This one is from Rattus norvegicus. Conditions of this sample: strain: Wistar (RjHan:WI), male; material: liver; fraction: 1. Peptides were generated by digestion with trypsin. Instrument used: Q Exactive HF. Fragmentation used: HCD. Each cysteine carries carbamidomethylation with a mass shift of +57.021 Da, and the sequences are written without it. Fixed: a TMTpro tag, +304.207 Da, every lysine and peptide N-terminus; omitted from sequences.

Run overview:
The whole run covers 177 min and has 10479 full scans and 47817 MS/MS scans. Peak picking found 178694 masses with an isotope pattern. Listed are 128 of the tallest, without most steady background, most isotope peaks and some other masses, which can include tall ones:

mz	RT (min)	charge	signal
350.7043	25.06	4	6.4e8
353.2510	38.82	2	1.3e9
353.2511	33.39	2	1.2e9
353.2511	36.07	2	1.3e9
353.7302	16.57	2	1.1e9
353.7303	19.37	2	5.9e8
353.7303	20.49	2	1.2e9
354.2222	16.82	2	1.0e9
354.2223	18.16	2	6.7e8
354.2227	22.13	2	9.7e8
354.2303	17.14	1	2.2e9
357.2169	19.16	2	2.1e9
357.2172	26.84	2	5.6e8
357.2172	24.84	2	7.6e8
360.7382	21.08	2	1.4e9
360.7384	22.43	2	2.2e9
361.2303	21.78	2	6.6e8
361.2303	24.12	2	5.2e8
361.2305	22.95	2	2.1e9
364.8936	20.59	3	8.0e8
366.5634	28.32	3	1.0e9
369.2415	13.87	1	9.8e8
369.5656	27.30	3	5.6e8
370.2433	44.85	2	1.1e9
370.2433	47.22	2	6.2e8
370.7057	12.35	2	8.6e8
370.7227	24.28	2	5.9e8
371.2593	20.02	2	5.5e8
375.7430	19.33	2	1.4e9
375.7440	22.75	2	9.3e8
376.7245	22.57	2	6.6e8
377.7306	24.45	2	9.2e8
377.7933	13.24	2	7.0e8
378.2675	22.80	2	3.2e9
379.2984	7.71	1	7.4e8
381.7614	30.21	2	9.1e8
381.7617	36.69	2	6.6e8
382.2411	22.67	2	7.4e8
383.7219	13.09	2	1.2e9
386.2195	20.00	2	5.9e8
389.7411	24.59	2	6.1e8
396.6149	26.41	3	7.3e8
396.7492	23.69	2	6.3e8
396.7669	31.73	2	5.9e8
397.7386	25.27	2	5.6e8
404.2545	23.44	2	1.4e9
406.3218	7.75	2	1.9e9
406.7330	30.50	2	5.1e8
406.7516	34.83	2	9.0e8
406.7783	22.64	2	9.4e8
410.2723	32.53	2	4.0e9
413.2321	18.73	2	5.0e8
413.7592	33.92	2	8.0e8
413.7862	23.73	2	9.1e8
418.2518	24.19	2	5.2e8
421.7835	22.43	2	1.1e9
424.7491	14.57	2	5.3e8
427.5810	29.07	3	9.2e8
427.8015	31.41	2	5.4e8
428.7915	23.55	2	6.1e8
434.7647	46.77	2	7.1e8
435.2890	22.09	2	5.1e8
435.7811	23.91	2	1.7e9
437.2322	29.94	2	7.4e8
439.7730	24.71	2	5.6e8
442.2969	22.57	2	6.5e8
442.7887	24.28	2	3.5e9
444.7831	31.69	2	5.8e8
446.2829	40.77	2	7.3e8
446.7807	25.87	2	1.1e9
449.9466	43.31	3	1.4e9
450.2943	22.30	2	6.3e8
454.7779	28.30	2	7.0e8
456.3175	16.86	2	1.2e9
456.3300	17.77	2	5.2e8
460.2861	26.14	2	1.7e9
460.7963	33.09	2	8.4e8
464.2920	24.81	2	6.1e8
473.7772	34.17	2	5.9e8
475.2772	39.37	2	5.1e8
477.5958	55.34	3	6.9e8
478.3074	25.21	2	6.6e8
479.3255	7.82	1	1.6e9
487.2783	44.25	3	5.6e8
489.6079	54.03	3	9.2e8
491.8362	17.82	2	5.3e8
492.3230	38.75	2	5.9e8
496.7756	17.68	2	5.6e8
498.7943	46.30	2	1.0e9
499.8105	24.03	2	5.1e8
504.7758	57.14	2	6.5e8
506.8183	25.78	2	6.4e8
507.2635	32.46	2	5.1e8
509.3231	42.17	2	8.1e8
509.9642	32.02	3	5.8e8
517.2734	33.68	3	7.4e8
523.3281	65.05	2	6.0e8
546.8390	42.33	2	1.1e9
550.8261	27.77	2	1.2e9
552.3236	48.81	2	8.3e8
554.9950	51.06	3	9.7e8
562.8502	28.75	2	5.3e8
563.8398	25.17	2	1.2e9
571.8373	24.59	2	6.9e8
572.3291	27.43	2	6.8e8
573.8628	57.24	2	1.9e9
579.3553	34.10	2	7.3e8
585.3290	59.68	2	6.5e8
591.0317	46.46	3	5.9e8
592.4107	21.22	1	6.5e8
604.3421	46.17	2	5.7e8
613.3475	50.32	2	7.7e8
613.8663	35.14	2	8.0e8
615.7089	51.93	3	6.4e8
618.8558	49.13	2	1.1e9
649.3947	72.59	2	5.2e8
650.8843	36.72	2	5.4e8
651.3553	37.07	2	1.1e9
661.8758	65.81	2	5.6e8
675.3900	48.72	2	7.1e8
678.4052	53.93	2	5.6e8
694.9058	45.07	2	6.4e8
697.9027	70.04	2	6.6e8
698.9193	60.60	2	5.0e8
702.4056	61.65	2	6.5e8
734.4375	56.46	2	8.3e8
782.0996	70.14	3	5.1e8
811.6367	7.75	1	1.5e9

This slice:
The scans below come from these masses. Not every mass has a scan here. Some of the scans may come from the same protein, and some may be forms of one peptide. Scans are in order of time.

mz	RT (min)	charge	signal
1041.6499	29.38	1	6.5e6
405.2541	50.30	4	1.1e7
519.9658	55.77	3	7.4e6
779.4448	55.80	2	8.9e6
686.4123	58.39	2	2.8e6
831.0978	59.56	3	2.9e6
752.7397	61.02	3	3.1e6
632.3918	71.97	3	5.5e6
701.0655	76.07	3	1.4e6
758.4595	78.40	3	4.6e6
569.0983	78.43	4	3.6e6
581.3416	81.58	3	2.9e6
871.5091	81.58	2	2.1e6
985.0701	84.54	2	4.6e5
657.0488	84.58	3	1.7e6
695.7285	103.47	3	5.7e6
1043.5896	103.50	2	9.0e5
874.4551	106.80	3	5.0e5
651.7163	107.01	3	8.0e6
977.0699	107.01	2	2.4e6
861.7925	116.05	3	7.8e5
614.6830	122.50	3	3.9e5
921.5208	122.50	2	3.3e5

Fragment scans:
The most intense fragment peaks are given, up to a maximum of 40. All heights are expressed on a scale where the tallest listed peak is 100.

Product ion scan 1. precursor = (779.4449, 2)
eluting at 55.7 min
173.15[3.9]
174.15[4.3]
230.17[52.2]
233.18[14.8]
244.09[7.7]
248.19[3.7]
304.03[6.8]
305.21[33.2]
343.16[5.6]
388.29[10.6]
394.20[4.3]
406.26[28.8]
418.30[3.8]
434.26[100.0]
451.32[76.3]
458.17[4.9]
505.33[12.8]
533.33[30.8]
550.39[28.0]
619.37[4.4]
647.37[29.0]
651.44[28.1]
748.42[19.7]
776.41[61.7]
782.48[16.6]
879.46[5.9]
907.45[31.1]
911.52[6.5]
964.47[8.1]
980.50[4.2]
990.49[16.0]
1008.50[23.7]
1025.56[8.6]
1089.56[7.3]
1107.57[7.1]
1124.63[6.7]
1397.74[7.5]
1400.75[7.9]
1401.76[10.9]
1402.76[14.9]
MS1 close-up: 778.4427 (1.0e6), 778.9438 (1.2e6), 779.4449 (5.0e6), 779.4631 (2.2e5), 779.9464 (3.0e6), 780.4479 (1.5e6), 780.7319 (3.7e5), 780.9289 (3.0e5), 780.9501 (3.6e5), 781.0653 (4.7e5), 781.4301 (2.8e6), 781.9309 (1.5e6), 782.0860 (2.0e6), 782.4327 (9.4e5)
Ions assigned: 451.32 y1 | 550.39 y2 | 651.44 y3 | 782.48 y4 | 911.52 y5 | 1025.56 y6 | 1124.63 y7 | 434.26 b1 | 533.33 b2 | 647.37 b3 | 776.41 b4 | 907.45 b5 | 1008.50 b6 | 1107.57 b7 | 990.49 b6-H2O | 1089.56 b7-H2O | 406.26 a1 | 505.33 a2 | 619.37 a3 | 748.42 a4 | 879.46 a5 | 980.50 a6 | 244.09 NE internal | 343.16 VNE internal | 305.21 tag ion
Call: EVNEMTVK [0.99]
Protein: 10-formyltetrahydrofolate dehydrogenase (Aldh1l2, A0A8I5ZRH3)

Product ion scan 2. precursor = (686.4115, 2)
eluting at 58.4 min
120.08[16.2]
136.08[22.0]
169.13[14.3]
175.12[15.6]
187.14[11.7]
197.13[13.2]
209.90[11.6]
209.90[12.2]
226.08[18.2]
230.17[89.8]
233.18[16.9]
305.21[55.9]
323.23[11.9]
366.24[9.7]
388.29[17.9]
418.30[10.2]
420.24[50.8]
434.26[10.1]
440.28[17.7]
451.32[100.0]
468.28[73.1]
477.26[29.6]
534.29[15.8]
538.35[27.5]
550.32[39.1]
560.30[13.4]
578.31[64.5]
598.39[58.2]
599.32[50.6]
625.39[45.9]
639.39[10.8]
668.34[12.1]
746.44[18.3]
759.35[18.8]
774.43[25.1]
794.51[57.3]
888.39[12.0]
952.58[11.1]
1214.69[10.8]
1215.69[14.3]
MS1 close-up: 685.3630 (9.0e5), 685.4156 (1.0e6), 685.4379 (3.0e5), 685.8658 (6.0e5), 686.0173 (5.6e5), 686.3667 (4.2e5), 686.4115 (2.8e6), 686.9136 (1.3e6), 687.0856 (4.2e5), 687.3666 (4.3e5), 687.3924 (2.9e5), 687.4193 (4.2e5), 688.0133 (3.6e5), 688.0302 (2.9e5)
Ions assigned: 451.32 y1 | 598.39 y2 | 794.51 y4 | 952.58 y6 | 420.24 b1 | 477.26 b2 | 578.31 b3 | 774.43 b5 | 468.28 y6-NH3++ | 560.30 b3-H2O | 550.32 a3 | 746.44 a5 | 169.13 PV-CO internal | 197.13 PV internal | 120.08 immonium F | 305.21 tag ion
Call: DGTPVFK [0.99]
Protein: 10-formyltetrahydrofolate dehydrogenase (Aldh1l2, A0A8I5ZRH3)

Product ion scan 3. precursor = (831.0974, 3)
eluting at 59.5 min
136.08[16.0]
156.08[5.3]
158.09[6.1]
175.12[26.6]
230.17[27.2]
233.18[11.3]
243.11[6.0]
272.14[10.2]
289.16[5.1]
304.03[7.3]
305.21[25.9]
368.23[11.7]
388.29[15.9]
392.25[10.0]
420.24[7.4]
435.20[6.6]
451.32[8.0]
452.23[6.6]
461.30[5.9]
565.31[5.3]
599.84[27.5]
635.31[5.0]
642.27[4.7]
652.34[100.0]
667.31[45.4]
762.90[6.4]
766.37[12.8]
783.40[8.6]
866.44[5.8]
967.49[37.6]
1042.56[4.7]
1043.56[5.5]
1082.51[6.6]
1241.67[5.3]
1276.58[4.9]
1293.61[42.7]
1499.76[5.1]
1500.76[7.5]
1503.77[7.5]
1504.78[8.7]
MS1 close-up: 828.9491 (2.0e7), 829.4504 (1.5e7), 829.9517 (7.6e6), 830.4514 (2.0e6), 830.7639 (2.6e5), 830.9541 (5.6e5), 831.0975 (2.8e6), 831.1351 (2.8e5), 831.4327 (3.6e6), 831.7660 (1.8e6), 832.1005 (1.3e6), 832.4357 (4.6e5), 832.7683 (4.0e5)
Ions assigned: 175.12 y1 | 289.16 y2 | 452.23 y3 | 565.31 y4 | 652.34 y5 | 866.44 y7 | 967.49 y8 | 1082.51 y9 | 1293.61 y11 | 392.25 b1 | 667.31 b3 | 766.37 b4 | 599.84 b5++ | 762.90 b8++ | 158.09 y1-NH3 | 272.14 y2-NH3 | 435.20 y3-NH3 | 635.31 y5-NH3 | 1276.58 y11-NH3 | 642.27 PNDTVD internal | 136.08 immonium Y | 305.21 tag ion
Call: SCDVKPNDTVDSLYNR [0.99]
Protein: 10-formyltetrahydrofolate dehydrogenase (Aldh1l2, A0A8I5ZRH3)

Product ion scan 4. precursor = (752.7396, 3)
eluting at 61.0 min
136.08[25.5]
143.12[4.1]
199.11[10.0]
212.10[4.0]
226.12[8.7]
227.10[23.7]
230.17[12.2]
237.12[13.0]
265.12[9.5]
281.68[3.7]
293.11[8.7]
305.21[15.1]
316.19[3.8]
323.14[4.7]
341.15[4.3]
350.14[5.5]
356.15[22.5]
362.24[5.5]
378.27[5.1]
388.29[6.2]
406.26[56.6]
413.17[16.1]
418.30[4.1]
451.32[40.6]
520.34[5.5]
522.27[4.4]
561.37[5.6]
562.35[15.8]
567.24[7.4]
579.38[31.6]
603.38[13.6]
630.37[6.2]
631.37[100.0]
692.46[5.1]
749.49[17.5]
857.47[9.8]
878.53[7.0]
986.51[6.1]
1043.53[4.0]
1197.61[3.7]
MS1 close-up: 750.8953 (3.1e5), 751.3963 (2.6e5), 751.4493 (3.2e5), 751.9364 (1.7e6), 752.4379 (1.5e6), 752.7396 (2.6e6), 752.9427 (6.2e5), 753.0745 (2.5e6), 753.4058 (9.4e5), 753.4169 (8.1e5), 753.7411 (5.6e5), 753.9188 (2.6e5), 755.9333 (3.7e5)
Ions assigned: 451.32 y1 | 579.38 y2 | 692.46 y3 | 749.49 y4 | 878.53 y5 | 406.26 b1 | 631.37 b3 | 857.47 b5 | 986.51 b6 | 1043.53 b7 | 561.37 y2-H2O | 562.35 y2-NH3 | 281.68 y2-NH3++ | 1197.61 b9-H2O | 378.27 a1 | 603.38 a3 | 199.11 PE-CO internal | 226.12 PQ internal | 227.10 PE internal | 237.12 TY-CO internal | 265.12 TY internal | 293.11 YE internal | 350.14 YEG internal | 356.15 PEE internal | 413.17 PEEG internal | 136.08 immonium Y | 305.21 tag ion
Call: TPQPEEGATYEGIQK [0.99]
Protein: 10-formyltetrahydrofolate dehydrogenase (Aldh1l2, A0A8I5ZRH3)

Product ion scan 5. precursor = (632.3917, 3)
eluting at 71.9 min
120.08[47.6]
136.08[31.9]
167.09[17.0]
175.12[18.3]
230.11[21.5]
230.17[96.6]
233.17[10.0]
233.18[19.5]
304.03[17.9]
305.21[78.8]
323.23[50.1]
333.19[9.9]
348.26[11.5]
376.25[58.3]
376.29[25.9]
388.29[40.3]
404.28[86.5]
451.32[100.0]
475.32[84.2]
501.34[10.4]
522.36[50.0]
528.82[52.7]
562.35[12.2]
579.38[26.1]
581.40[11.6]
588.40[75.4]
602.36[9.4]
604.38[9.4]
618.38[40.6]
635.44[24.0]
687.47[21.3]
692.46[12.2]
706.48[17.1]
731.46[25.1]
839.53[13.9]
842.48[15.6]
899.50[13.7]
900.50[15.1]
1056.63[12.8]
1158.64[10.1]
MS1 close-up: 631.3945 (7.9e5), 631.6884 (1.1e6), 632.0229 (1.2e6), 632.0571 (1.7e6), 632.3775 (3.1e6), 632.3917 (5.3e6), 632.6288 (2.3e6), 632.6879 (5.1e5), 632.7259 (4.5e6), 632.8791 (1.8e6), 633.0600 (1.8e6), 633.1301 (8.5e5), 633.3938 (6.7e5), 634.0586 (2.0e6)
Ions assigned: 451.32 y1 | 579.38 y2 | 692.46 y3 | 839.53 y4 | 1056.63 b4 | 528.82 b4++ | 602.36 b5++ | 562.35 y2-NH3 | 120.08 immonium F | 305.21 tag ion
Call: KFGDFIQK [0.99]
Protein: 10-formyltetrahydrofolate dehydrogenase (Aldh1l2, A0A8I5ZRH3)

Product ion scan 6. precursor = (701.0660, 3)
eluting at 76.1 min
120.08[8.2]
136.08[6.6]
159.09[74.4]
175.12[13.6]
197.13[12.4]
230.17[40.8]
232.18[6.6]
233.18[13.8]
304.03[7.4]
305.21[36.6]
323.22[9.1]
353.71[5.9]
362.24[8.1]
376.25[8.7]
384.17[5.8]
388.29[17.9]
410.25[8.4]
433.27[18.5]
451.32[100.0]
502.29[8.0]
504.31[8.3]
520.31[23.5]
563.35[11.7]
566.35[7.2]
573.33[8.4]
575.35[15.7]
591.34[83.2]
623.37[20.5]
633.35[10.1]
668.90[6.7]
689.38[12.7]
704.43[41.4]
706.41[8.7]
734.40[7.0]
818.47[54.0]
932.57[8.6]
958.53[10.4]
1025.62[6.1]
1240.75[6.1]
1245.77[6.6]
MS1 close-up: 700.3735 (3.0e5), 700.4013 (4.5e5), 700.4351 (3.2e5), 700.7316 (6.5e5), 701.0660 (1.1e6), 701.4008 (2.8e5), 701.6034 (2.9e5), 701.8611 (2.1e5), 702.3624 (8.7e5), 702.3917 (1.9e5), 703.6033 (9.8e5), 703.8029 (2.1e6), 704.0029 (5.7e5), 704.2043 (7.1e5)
Ions assigned: 451.32 y1 | 566.35 y2 | 623.37 y3 | 362.24 b1 | 433.27 b2 | 520.31 b3 | 591.34 b4 | 704.43 b5 | 818.47 b6 | 706.41 y4-CH4SO | 932.57 y6-CH4SO | 633.35 y8-H2O++ | 502.29 b3-H2O | 573.33 b4-H2O | 563.35 a4 | 159.09 immonium W | 305.21 tag ion
Call: GASAINWTLIM[+15.9949]GDK [0.90]
Protein: 10-formyltetrahydrofolate dehydrogenase (Aldh1l2, A0A8I5ZRH3)

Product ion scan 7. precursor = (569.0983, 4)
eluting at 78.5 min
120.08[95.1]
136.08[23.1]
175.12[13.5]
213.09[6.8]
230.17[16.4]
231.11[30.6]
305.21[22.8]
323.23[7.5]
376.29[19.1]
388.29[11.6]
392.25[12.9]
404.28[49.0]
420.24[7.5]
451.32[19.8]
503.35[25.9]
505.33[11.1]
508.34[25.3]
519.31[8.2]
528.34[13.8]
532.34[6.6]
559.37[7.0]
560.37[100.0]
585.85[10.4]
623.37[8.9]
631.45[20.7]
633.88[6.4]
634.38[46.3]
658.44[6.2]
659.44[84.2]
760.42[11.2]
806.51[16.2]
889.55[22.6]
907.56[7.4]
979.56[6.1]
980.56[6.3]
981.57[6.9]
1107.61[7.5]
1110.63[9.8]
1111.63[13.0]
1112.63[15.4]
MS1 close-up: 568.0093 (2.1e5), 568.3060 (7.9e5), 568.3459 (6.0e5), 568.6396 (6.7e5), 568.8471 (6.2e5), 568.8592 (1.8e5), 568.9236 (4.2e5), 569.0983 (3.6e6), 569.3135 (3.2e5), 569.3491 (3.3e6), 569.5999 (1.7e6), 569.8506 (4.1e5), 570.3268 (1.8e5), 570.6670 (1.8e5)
Ions assigned: 451.32 y1 | 508.34 y2 | 623.37 y3 | 528.34 y4++ | 585.85 y5++ | 634.38 y6++ | 404.28 b1 | 503.35 b2 | 560.37 b3 | 659.44 b4 | 806.51 b5 | 907.56 b6 | 889.55 b6-H2O | 376.29 a1 | 631.45 a4 | 213.09 PD internal | 760.42 PDKD internal | 120.08 immonium F | 305.21 tag ion
Call: VVGVFTVPDKDGK [0.99]
Protein: 10-formyltetrahydrofolate dehydrogenase (Aldh1l2, A0A8I5ZRH3)

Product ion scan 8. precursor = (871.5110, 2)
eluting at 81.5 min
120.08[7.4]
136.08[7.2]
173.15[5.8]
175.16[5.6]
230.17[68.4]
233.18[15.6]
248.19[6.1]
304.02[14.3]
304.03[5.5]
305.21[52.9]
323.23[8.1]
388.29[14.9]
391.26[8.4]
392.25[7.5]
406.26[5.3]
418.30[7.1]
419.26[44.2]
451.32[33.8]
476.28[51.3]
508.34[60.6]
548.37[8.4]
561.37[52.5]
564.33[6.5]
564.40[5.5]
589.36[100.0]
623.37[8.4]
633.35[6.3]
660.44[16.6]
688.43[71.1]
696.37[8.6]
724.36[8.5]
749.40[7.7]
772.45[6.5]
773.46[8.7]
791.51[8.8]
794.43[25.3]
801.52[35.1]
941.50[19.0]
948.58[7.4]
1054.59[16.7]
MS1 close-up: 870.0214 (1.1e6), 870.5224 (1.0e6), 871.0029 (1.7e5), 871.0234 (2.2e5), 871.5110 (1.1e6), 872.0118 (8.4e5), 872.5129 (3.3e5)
Ions assigned: 451.32 y1 | 508.34 y2 | 623.37 y3 | 794.43 y5 | 941.50 y6 | 1054.59 y7 | 419.26 b1 | 476.28 b2 | 589.36 b3 | 688.43 b4 | 801.52 b5 | 948.58 b6 | 391.26 a1 | 561.37 a3 | 660.44 a4 | 120.08 immonium F | 305.21 tag ion
Call: NGLVLFGNDGK [0.99]
Protein: 10-formyltetrahydrofolate dehydrogenase (Aldh1l2, A0A8I5ZRH3)

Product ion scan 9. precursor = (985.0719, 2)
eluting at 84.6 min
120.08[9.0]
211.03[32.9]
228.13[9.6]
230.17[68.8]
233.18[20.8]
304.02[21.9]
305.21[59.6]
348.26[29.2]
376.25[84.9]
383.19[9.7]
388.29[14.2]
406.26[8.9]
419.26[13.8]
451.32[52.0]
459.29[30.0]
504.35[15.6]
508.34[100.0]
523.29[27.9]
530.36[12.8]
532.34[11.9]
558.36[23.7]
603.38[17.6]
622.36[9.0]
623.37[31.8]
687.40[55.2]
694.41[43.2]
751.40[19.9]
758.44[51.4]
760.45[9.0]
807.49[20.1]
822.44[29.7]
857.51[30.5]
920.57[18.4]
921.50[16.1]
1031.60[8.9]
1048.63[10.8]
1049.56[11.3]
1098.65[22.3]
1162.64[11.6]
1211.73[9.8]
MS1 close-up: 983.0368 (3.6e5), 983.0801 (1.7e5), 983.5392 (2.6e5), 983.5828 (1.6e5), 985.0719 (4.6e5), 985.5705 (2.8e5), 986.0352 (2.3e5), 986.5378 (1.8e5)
Ions assigned: 451.32 y1 | 508.34 y2 | 623.37 y3 | 694.41 y4 | 807.49 y5 | 920.57 y6 | 1048.63 y7 | 376.25 b1 | 523.29 b2 | 622.36 b3 | 751.40 b4 | 822.44 b5 | 921.50 b6 | 1049.56 b7 | 1162.64 b8 | 1031.60 y7-NH3 | 459.29 b2-CH4SO | 558.36 b3-CH4SO | 687.40 b4-CH4SO | 758.44 b5-CH4SO | 857.51 b6-CH4SO | 1098.65 b8-CH4SO | 1211.73 b9-CH4SO | 348.26 a1 | 228.13 VQ internal | 305.21 tag ion
Call: AM[+15.9949]VEAVQLIADGK [0.99]
Protein: 10-formyltetrahydrofolate dehydrogenase (Aldh1l2, A0A8I5ZRH3)

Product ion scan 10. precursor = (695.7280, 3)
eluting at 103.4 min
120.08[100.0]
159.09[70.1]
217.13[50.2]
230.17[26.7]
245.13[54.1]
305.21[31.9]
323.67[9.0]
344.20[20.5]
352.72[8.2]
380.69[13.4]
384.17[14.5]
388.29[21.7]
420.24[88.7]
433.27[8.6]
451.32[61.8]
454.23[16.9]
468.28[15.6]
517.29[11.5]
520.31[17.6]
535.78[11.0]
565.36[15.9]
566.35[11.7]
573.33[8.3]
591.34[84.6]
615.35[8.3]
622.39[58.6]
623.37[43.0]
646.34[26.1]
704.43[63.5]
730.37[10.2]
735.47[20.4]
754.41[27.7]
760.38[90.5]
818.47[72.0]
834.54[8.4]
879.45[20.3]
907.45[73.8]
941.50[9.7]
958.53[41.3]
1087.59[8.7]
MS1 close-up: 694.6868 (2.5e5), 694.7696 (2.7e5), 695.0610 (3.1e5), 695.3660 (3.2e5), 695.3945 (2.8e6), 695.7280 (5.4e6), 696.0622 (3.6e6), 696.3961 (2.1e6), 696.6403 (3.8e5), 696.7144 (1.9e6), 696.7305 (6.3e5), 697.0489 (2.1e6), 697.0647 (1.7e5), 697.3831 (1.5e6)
Against scan 6, the neutral mass is about 16.01 Da lighter. Recurring here: that scan's b2, b3, b4, b5, b6, y1, y2 and y3.
Ions assigned: 451.32 y1 | 566.35 y2 | 623.37 y3 | 754.41 y4 | 433.27 b2 | 520.31 b3 | 591.34 b4 | 704.43 b5 | 818.47 b6 | 573.33 b4-H2O | 1087.59 b8-H2O | 159.09 immonium W | 305.21 tag ion
Call: GASAINWTLIMGDK [0.99]
Protein: 10-formyltetrahydrofolate dehydrogenase (Aldh1l2, A0A8I5ZRH3)

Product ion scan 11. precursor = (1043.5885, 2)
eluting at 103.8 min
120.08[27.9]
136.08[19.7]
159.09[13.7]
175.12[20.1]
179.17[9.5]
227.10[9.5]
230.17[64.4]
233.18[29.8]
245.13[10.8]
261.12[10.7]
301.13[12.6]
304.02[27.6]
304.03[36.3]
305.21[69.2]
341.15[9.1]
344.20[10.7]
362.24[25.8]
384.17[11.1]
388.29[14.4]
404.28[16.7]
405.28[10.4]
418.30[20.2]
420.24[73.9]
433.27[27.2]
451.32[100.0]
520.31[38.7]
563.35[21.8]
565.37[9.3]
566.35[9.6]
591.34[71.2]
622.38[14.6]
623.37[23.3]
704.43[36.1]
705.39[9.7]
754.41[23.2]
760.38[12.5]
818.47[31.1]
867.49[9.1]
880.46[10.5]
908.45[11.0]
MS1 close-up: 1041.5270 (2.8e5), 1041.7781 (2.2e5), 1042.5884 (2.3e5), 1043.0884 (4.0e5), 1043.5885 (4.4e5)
Ions assigned: 451.32 y1 | 566.35 y2 | 623.37 y3 | 754.41 y4 | 867.49 y5 | 362.24 b1 | 433.27 b2 | 520.31 b3 | 591.34 b4 | 704.43 b5 | 818.47 b6 | 405.28 a2 | 563.35 a4 | 301.13 NW internal | 159.09 immonium W | 305.21 tag ion
Call: GASAINWTLIMGDK via the M+1 peak [0.99]
Protein: 10-formyltetrahydrofolate dehydrogenase (Aldh1l2, A0A8I5ZRH3)

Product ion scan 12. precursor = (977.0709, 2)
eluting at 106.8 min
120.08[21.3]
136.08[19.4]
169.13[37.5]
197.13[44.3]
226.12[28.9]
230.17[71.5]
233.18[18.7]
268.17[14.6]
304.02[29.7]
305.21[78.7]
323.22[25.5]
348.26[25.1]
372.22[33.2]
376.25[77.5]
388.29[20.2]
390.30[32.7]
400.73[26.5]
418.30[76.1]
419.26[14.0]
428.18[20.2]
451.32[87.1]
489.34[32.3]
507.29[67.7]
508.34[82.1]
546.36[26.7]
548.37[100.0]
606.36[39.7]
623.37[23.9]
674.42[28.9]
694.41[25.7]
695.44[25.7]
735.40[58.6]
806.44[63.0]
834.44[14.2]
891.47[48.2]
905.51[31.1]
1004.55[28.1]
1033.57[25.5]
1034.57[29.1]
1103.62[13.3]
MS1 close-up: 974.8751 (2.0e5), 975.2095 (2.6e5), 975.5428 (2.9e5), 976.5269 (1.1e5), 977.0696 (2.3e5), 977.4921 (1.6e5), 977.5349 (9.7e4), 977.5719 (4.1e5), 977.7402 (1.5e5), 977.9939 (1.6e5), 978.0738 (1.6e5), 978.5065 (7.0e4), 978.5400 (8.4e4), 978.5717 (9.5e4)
Against scan 9, this peptide measures about 16.00 Da lighter. Shared peaks include scan 9's b1, y1, y2, y3 and y4. Moved by the same mass: scan 9's b2 to 507.29, b3 to 606.36, b4 to 735.40, b5 to 806.44, b6 to 905.51.
Ions assigned: 451.32 y1 | 508.34 y2 | 623.37 y3 | 694.41 y4 | 376.25 b1 | 507.29 b2 | 606.36 b3 | 735.40 b4 | 806.44 b5 | 905.51 b6 | 1033.57 b7 | 348.26 a1 | 305.21 tag ion | 1034.57 b7 iso1
Call: AMVEAVQLIADGK [0.99]
Protein: 10-formyltetrahydrofolate dehydrogenase (Aldh1l2, A0A8I5ZRH3)

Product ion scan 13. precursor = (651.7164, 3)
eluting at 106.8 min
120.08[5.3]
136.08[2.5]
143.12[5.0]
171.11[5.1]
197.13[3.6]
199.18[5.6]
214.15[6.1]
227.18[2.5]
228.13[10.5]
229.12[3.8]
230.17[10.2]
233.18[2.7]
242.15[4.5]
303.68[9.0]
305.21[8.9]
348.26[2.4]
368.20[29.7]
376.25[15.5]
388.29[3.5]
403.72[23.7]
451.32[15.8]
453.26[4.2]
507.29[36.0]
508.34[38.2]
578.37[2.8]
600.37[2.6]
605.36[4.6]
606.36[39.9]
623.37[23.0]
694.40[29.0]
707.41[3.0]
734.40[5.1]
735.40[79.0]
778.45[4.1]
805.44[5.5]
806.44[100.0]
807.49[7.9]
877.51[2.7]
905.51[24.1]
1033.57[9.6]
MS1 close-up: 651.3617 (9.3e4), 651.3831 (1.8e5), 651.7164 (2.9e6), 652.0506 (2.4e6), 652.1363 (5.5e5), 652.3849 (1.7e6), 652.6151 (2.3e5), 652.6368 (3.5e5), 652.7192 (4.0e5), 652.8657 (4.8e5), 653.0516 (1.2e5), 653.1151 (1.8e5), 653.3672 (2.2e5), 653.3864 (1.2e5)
The same neutral mass as scan 12, at another charge and at about the same time. Shared peaks include that scan's b4, b5, b6, b7, y1, y2, y3 and y4.
Ions assigned: 451.32 y1 | 508.34 y2 | 623.37 y3 | 694.40 y4 | 807.49 y5 | 376.25 b1 | 507.29 b2 | 606.36 b3 | 735.40 b4 | 806.44 b5 | 905.51 b6 | 1033.57 b7 | 605.36 y3-H2O | 348.26 a1 | 578.37 a3 | 707.41 a4 | 778.45 a5 | 877.51 a6 | 143.12 AV-CO internal | 171.11 AV internal | 199.18 LI-CO internal | 214.15 QL-CO internal | 227.18 LI internal | 228.13 VQ internal | 229.12 VE internal | 242.15 QL internal | 305.21 tag ion
Call: AMVEAVQLIADGK [0.99]
Protein: 10-formyltetrahydrofolate dehydrogenase (Aldh1l2, A0A8I5ZRH3)

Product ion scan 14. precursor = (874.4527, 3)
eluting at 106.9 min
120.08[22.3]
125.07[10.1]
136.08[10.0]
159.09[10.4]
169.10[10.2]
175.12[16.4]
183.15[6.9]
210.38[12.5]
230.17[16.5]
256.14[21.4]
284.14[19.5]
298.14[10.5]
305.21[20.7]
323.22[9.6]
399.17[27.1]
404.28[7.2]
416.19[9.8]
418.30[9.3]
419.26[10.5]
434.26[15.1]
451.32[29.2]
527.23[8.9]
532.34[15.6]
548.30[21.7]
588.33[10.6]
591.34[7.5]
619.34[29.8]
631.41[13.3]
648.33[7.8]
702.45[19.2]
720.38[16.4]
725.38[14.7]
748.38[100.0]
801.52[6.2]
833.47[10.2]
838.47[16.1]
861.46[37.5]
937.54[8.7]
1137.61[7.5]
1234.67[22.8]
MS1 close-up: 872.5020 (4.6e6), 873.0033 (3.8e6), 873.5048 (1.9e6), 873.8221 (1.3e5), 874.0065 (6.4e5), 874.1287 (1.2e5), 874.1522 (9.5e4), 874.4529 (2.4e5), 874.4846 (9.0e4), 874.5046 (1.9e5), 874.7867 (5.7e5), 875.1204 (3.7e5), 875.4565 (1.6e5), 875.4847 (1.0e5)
Ions assigned: 175.12 y1 | 588.33 y4 | 725.38 y5 | 838.47 y6 | 937.54 y7 | 1137.61 y9 | 1234.67 y10 | 434.26 b1 | 548.30 b2 | 619.34 b3 | 748.38 b4 | 861.46 b5 | 591.34 a3 | 720.38 a4 | 833.47 a5 | 169.10 PA internal | 256.14 PW-CO internal | 284.14 PW internal | 298.14 PAE internal | 399.17 PWD internal | 527.23 PWDQ internal | 159.09 immonium W | 305.21 tag ion
Call: ENAEIPWDQPAEVLHNWIR [0.99]
Protein: 10-formyltetrahydrofolate dehydrogenase (Aldh1l2, A0A8I5ZRH3)

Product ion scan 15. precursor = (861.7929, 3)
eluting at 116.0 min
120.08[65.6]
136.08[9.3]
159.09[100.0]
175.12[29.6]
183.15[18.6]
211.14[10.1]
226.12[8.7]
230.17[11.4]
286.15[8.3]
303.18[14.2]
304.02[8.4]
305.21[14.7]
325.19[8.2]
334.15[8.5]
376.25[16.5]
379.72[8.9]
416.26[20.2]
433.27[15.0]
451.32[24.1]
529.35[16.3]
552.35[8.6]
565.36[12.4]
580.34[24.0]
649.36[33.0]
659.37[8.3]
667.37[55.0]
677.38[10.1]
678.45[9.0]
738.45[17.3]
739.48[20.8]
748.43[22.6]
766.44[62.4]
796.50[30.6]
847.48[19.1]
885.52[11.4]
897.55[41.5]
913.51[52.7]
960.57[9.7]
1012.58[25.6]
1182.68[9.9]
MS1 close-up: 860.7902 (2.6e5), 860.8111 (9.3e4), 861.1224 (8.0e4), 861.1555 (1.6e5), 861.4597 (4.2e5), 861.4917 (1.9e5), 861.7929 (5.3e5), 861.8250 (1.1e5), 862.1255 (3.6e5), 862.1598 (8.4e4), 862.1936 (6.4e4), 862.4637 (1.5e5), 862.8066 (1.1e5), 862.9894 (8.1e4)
Ions assigned: 175.12 y1 | 303.18 y2 | 416.26 y3 | 529.35 y4 | 739.48 y6 | 796.50 y7 | 897.55 y8 | 1012.58 y9 | 1182.68 y11 | 649.36 y12++ | 376.25 b1 | 433.27 b2 | 580.34 b3 | 667.37 b4 | 766.44 b5 | 913.51 b6 | 286.15 y2-NH3 | 748.43 b5-H2O | 552.35 a3 | 738.45 a5 | 885.52 a6 | 183.15 PI-CO internal | 211.14 PI internal | 334.15 FW internal | 120.08 immonium F | 159.09 immonium W | 305.21 tag ion
Call: AGFSVFWADDGLDTGPILLQR via the M+1 peak [0.99]
Protein: 10-formyltetrahydrofolate dehydrogenase (Aldh1l2, A0A8I5ZRH3)

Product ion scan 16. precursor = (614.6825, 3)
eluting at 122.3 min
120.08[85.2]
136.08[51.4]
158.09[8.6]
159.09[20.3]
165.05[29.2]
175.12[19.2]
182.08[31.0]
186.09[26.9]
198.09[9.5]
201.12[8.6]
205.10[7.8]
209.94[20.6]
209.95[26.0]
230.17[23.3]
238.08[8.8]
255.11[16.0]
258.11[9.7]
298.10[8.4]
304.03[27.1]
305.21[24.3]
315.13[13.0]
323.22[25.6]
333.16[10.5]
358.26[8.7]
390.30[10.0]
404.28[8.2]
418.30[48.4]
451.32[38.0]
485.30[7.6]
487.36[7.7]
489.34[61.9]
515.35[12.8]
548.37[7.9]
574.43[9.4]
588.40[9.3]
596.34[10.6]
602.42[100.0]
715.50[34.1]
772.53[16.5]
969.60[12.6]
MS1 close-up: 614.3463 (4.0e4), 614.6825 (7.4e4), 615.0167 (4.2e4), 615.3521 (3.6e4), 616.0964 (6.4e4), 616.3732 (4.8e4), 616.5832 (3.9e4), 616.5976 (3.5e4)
Ions assigned: 182.08 y1 | 418.30 b1 | 489.34 b2 | 602.42 b3 | 715.50 b4 | 772.53 b5 | 969.60 b7-H2O | 390.30 a1 | 574.43 a3 | 158.09 GQ-CO internal | 186.09 GQ internal | 201.12 SL internal | 205.10 FG internal | 258.11 QE internal | 315.13 GQE internal | 333.16 FGQ internal | 120.08 immonium F | 136.08 immonium Y | 305.21 tag ion
Call: LALIGQSLFGQEVY [0.90]
Protein: 10-formyltetrahydrofolate dehydrogenase (Aldh1l2, A0A8I5ZRH3)

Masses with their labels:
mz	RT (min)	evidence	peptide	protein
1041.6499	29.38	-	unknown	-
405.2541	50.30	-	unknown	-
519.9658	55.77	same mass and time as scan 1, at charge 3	EVNEMTVK	Aldh1l2
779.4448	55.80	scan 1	EVNEMTVK	Aldh1l2
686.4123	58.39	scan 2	DGTPVFK	Aldh1l2
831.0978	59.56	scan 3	SCDVKPNDTVDSLYNR	Aldh1l2
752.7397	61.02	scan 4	TPQPEEGATYEGIQK	Aldh1l2
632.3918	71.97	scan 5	KFGDFIQK	Aldh1l2
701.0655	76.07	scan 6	GASAINWTLIM[+15.9949]GDK	Aldh1l2
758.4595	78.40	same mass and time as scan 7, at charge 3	VVGVFTVPDKDGK	Aldh1l2
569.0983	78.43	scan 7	VVGVFTVPDKDGK	Aldh1l2
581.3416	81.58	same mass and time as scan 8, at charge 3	NGLVLFGNDGK	Aldh1l2
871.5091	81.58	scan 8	NGLVLFGNDGK	Aldh1l2
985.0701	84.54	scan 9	AM[+15.9949]VEAVQLIADGK	Aldh1l2
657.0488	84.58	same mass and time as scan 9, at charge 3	AM[+15.9949]VEAVQLIADGK	Aldh1l2
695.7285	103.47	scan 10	GASAINWTLIMGDK	Aldh1l2
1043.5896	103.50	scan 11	GASAINWTLIMGDK via the M+1 peak	Aldh1l2
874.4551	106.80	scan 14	ENAEIPWDQPAEVLHNWIR	Aldh1l2
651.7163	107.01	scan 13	AMVEAVQLIADGK	Aldh1l2
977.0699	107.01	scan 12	AMVEAVQLIADGK	Aldh1l2
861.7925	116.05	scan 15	AGFSVFWADDGLDTGPILLQR via the M+1 peak	Aldh1l2
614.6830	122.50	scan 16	LALIGQSLFGQEVY	Aldh1l2
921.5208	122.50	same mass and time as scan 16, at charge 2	LALIGQSLFGQEVY	Aldh1l2

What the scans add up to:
- Scans 1, 2, 3, 4, 5, 6, 7, 8, 9, 10, 11, 12, 13, 14, 15 and 16: 12 peptides of 10-formyltetrahydrofolate dehydrogenase (Aldh1l2, A0A8I5ZRH3). These scans cover residues 25-38, 48-60, 71-77, 137-150, 152-188, 197-209, 213-227, 229-247, 296-306, 404-411 and 433-440 of its 923 residues.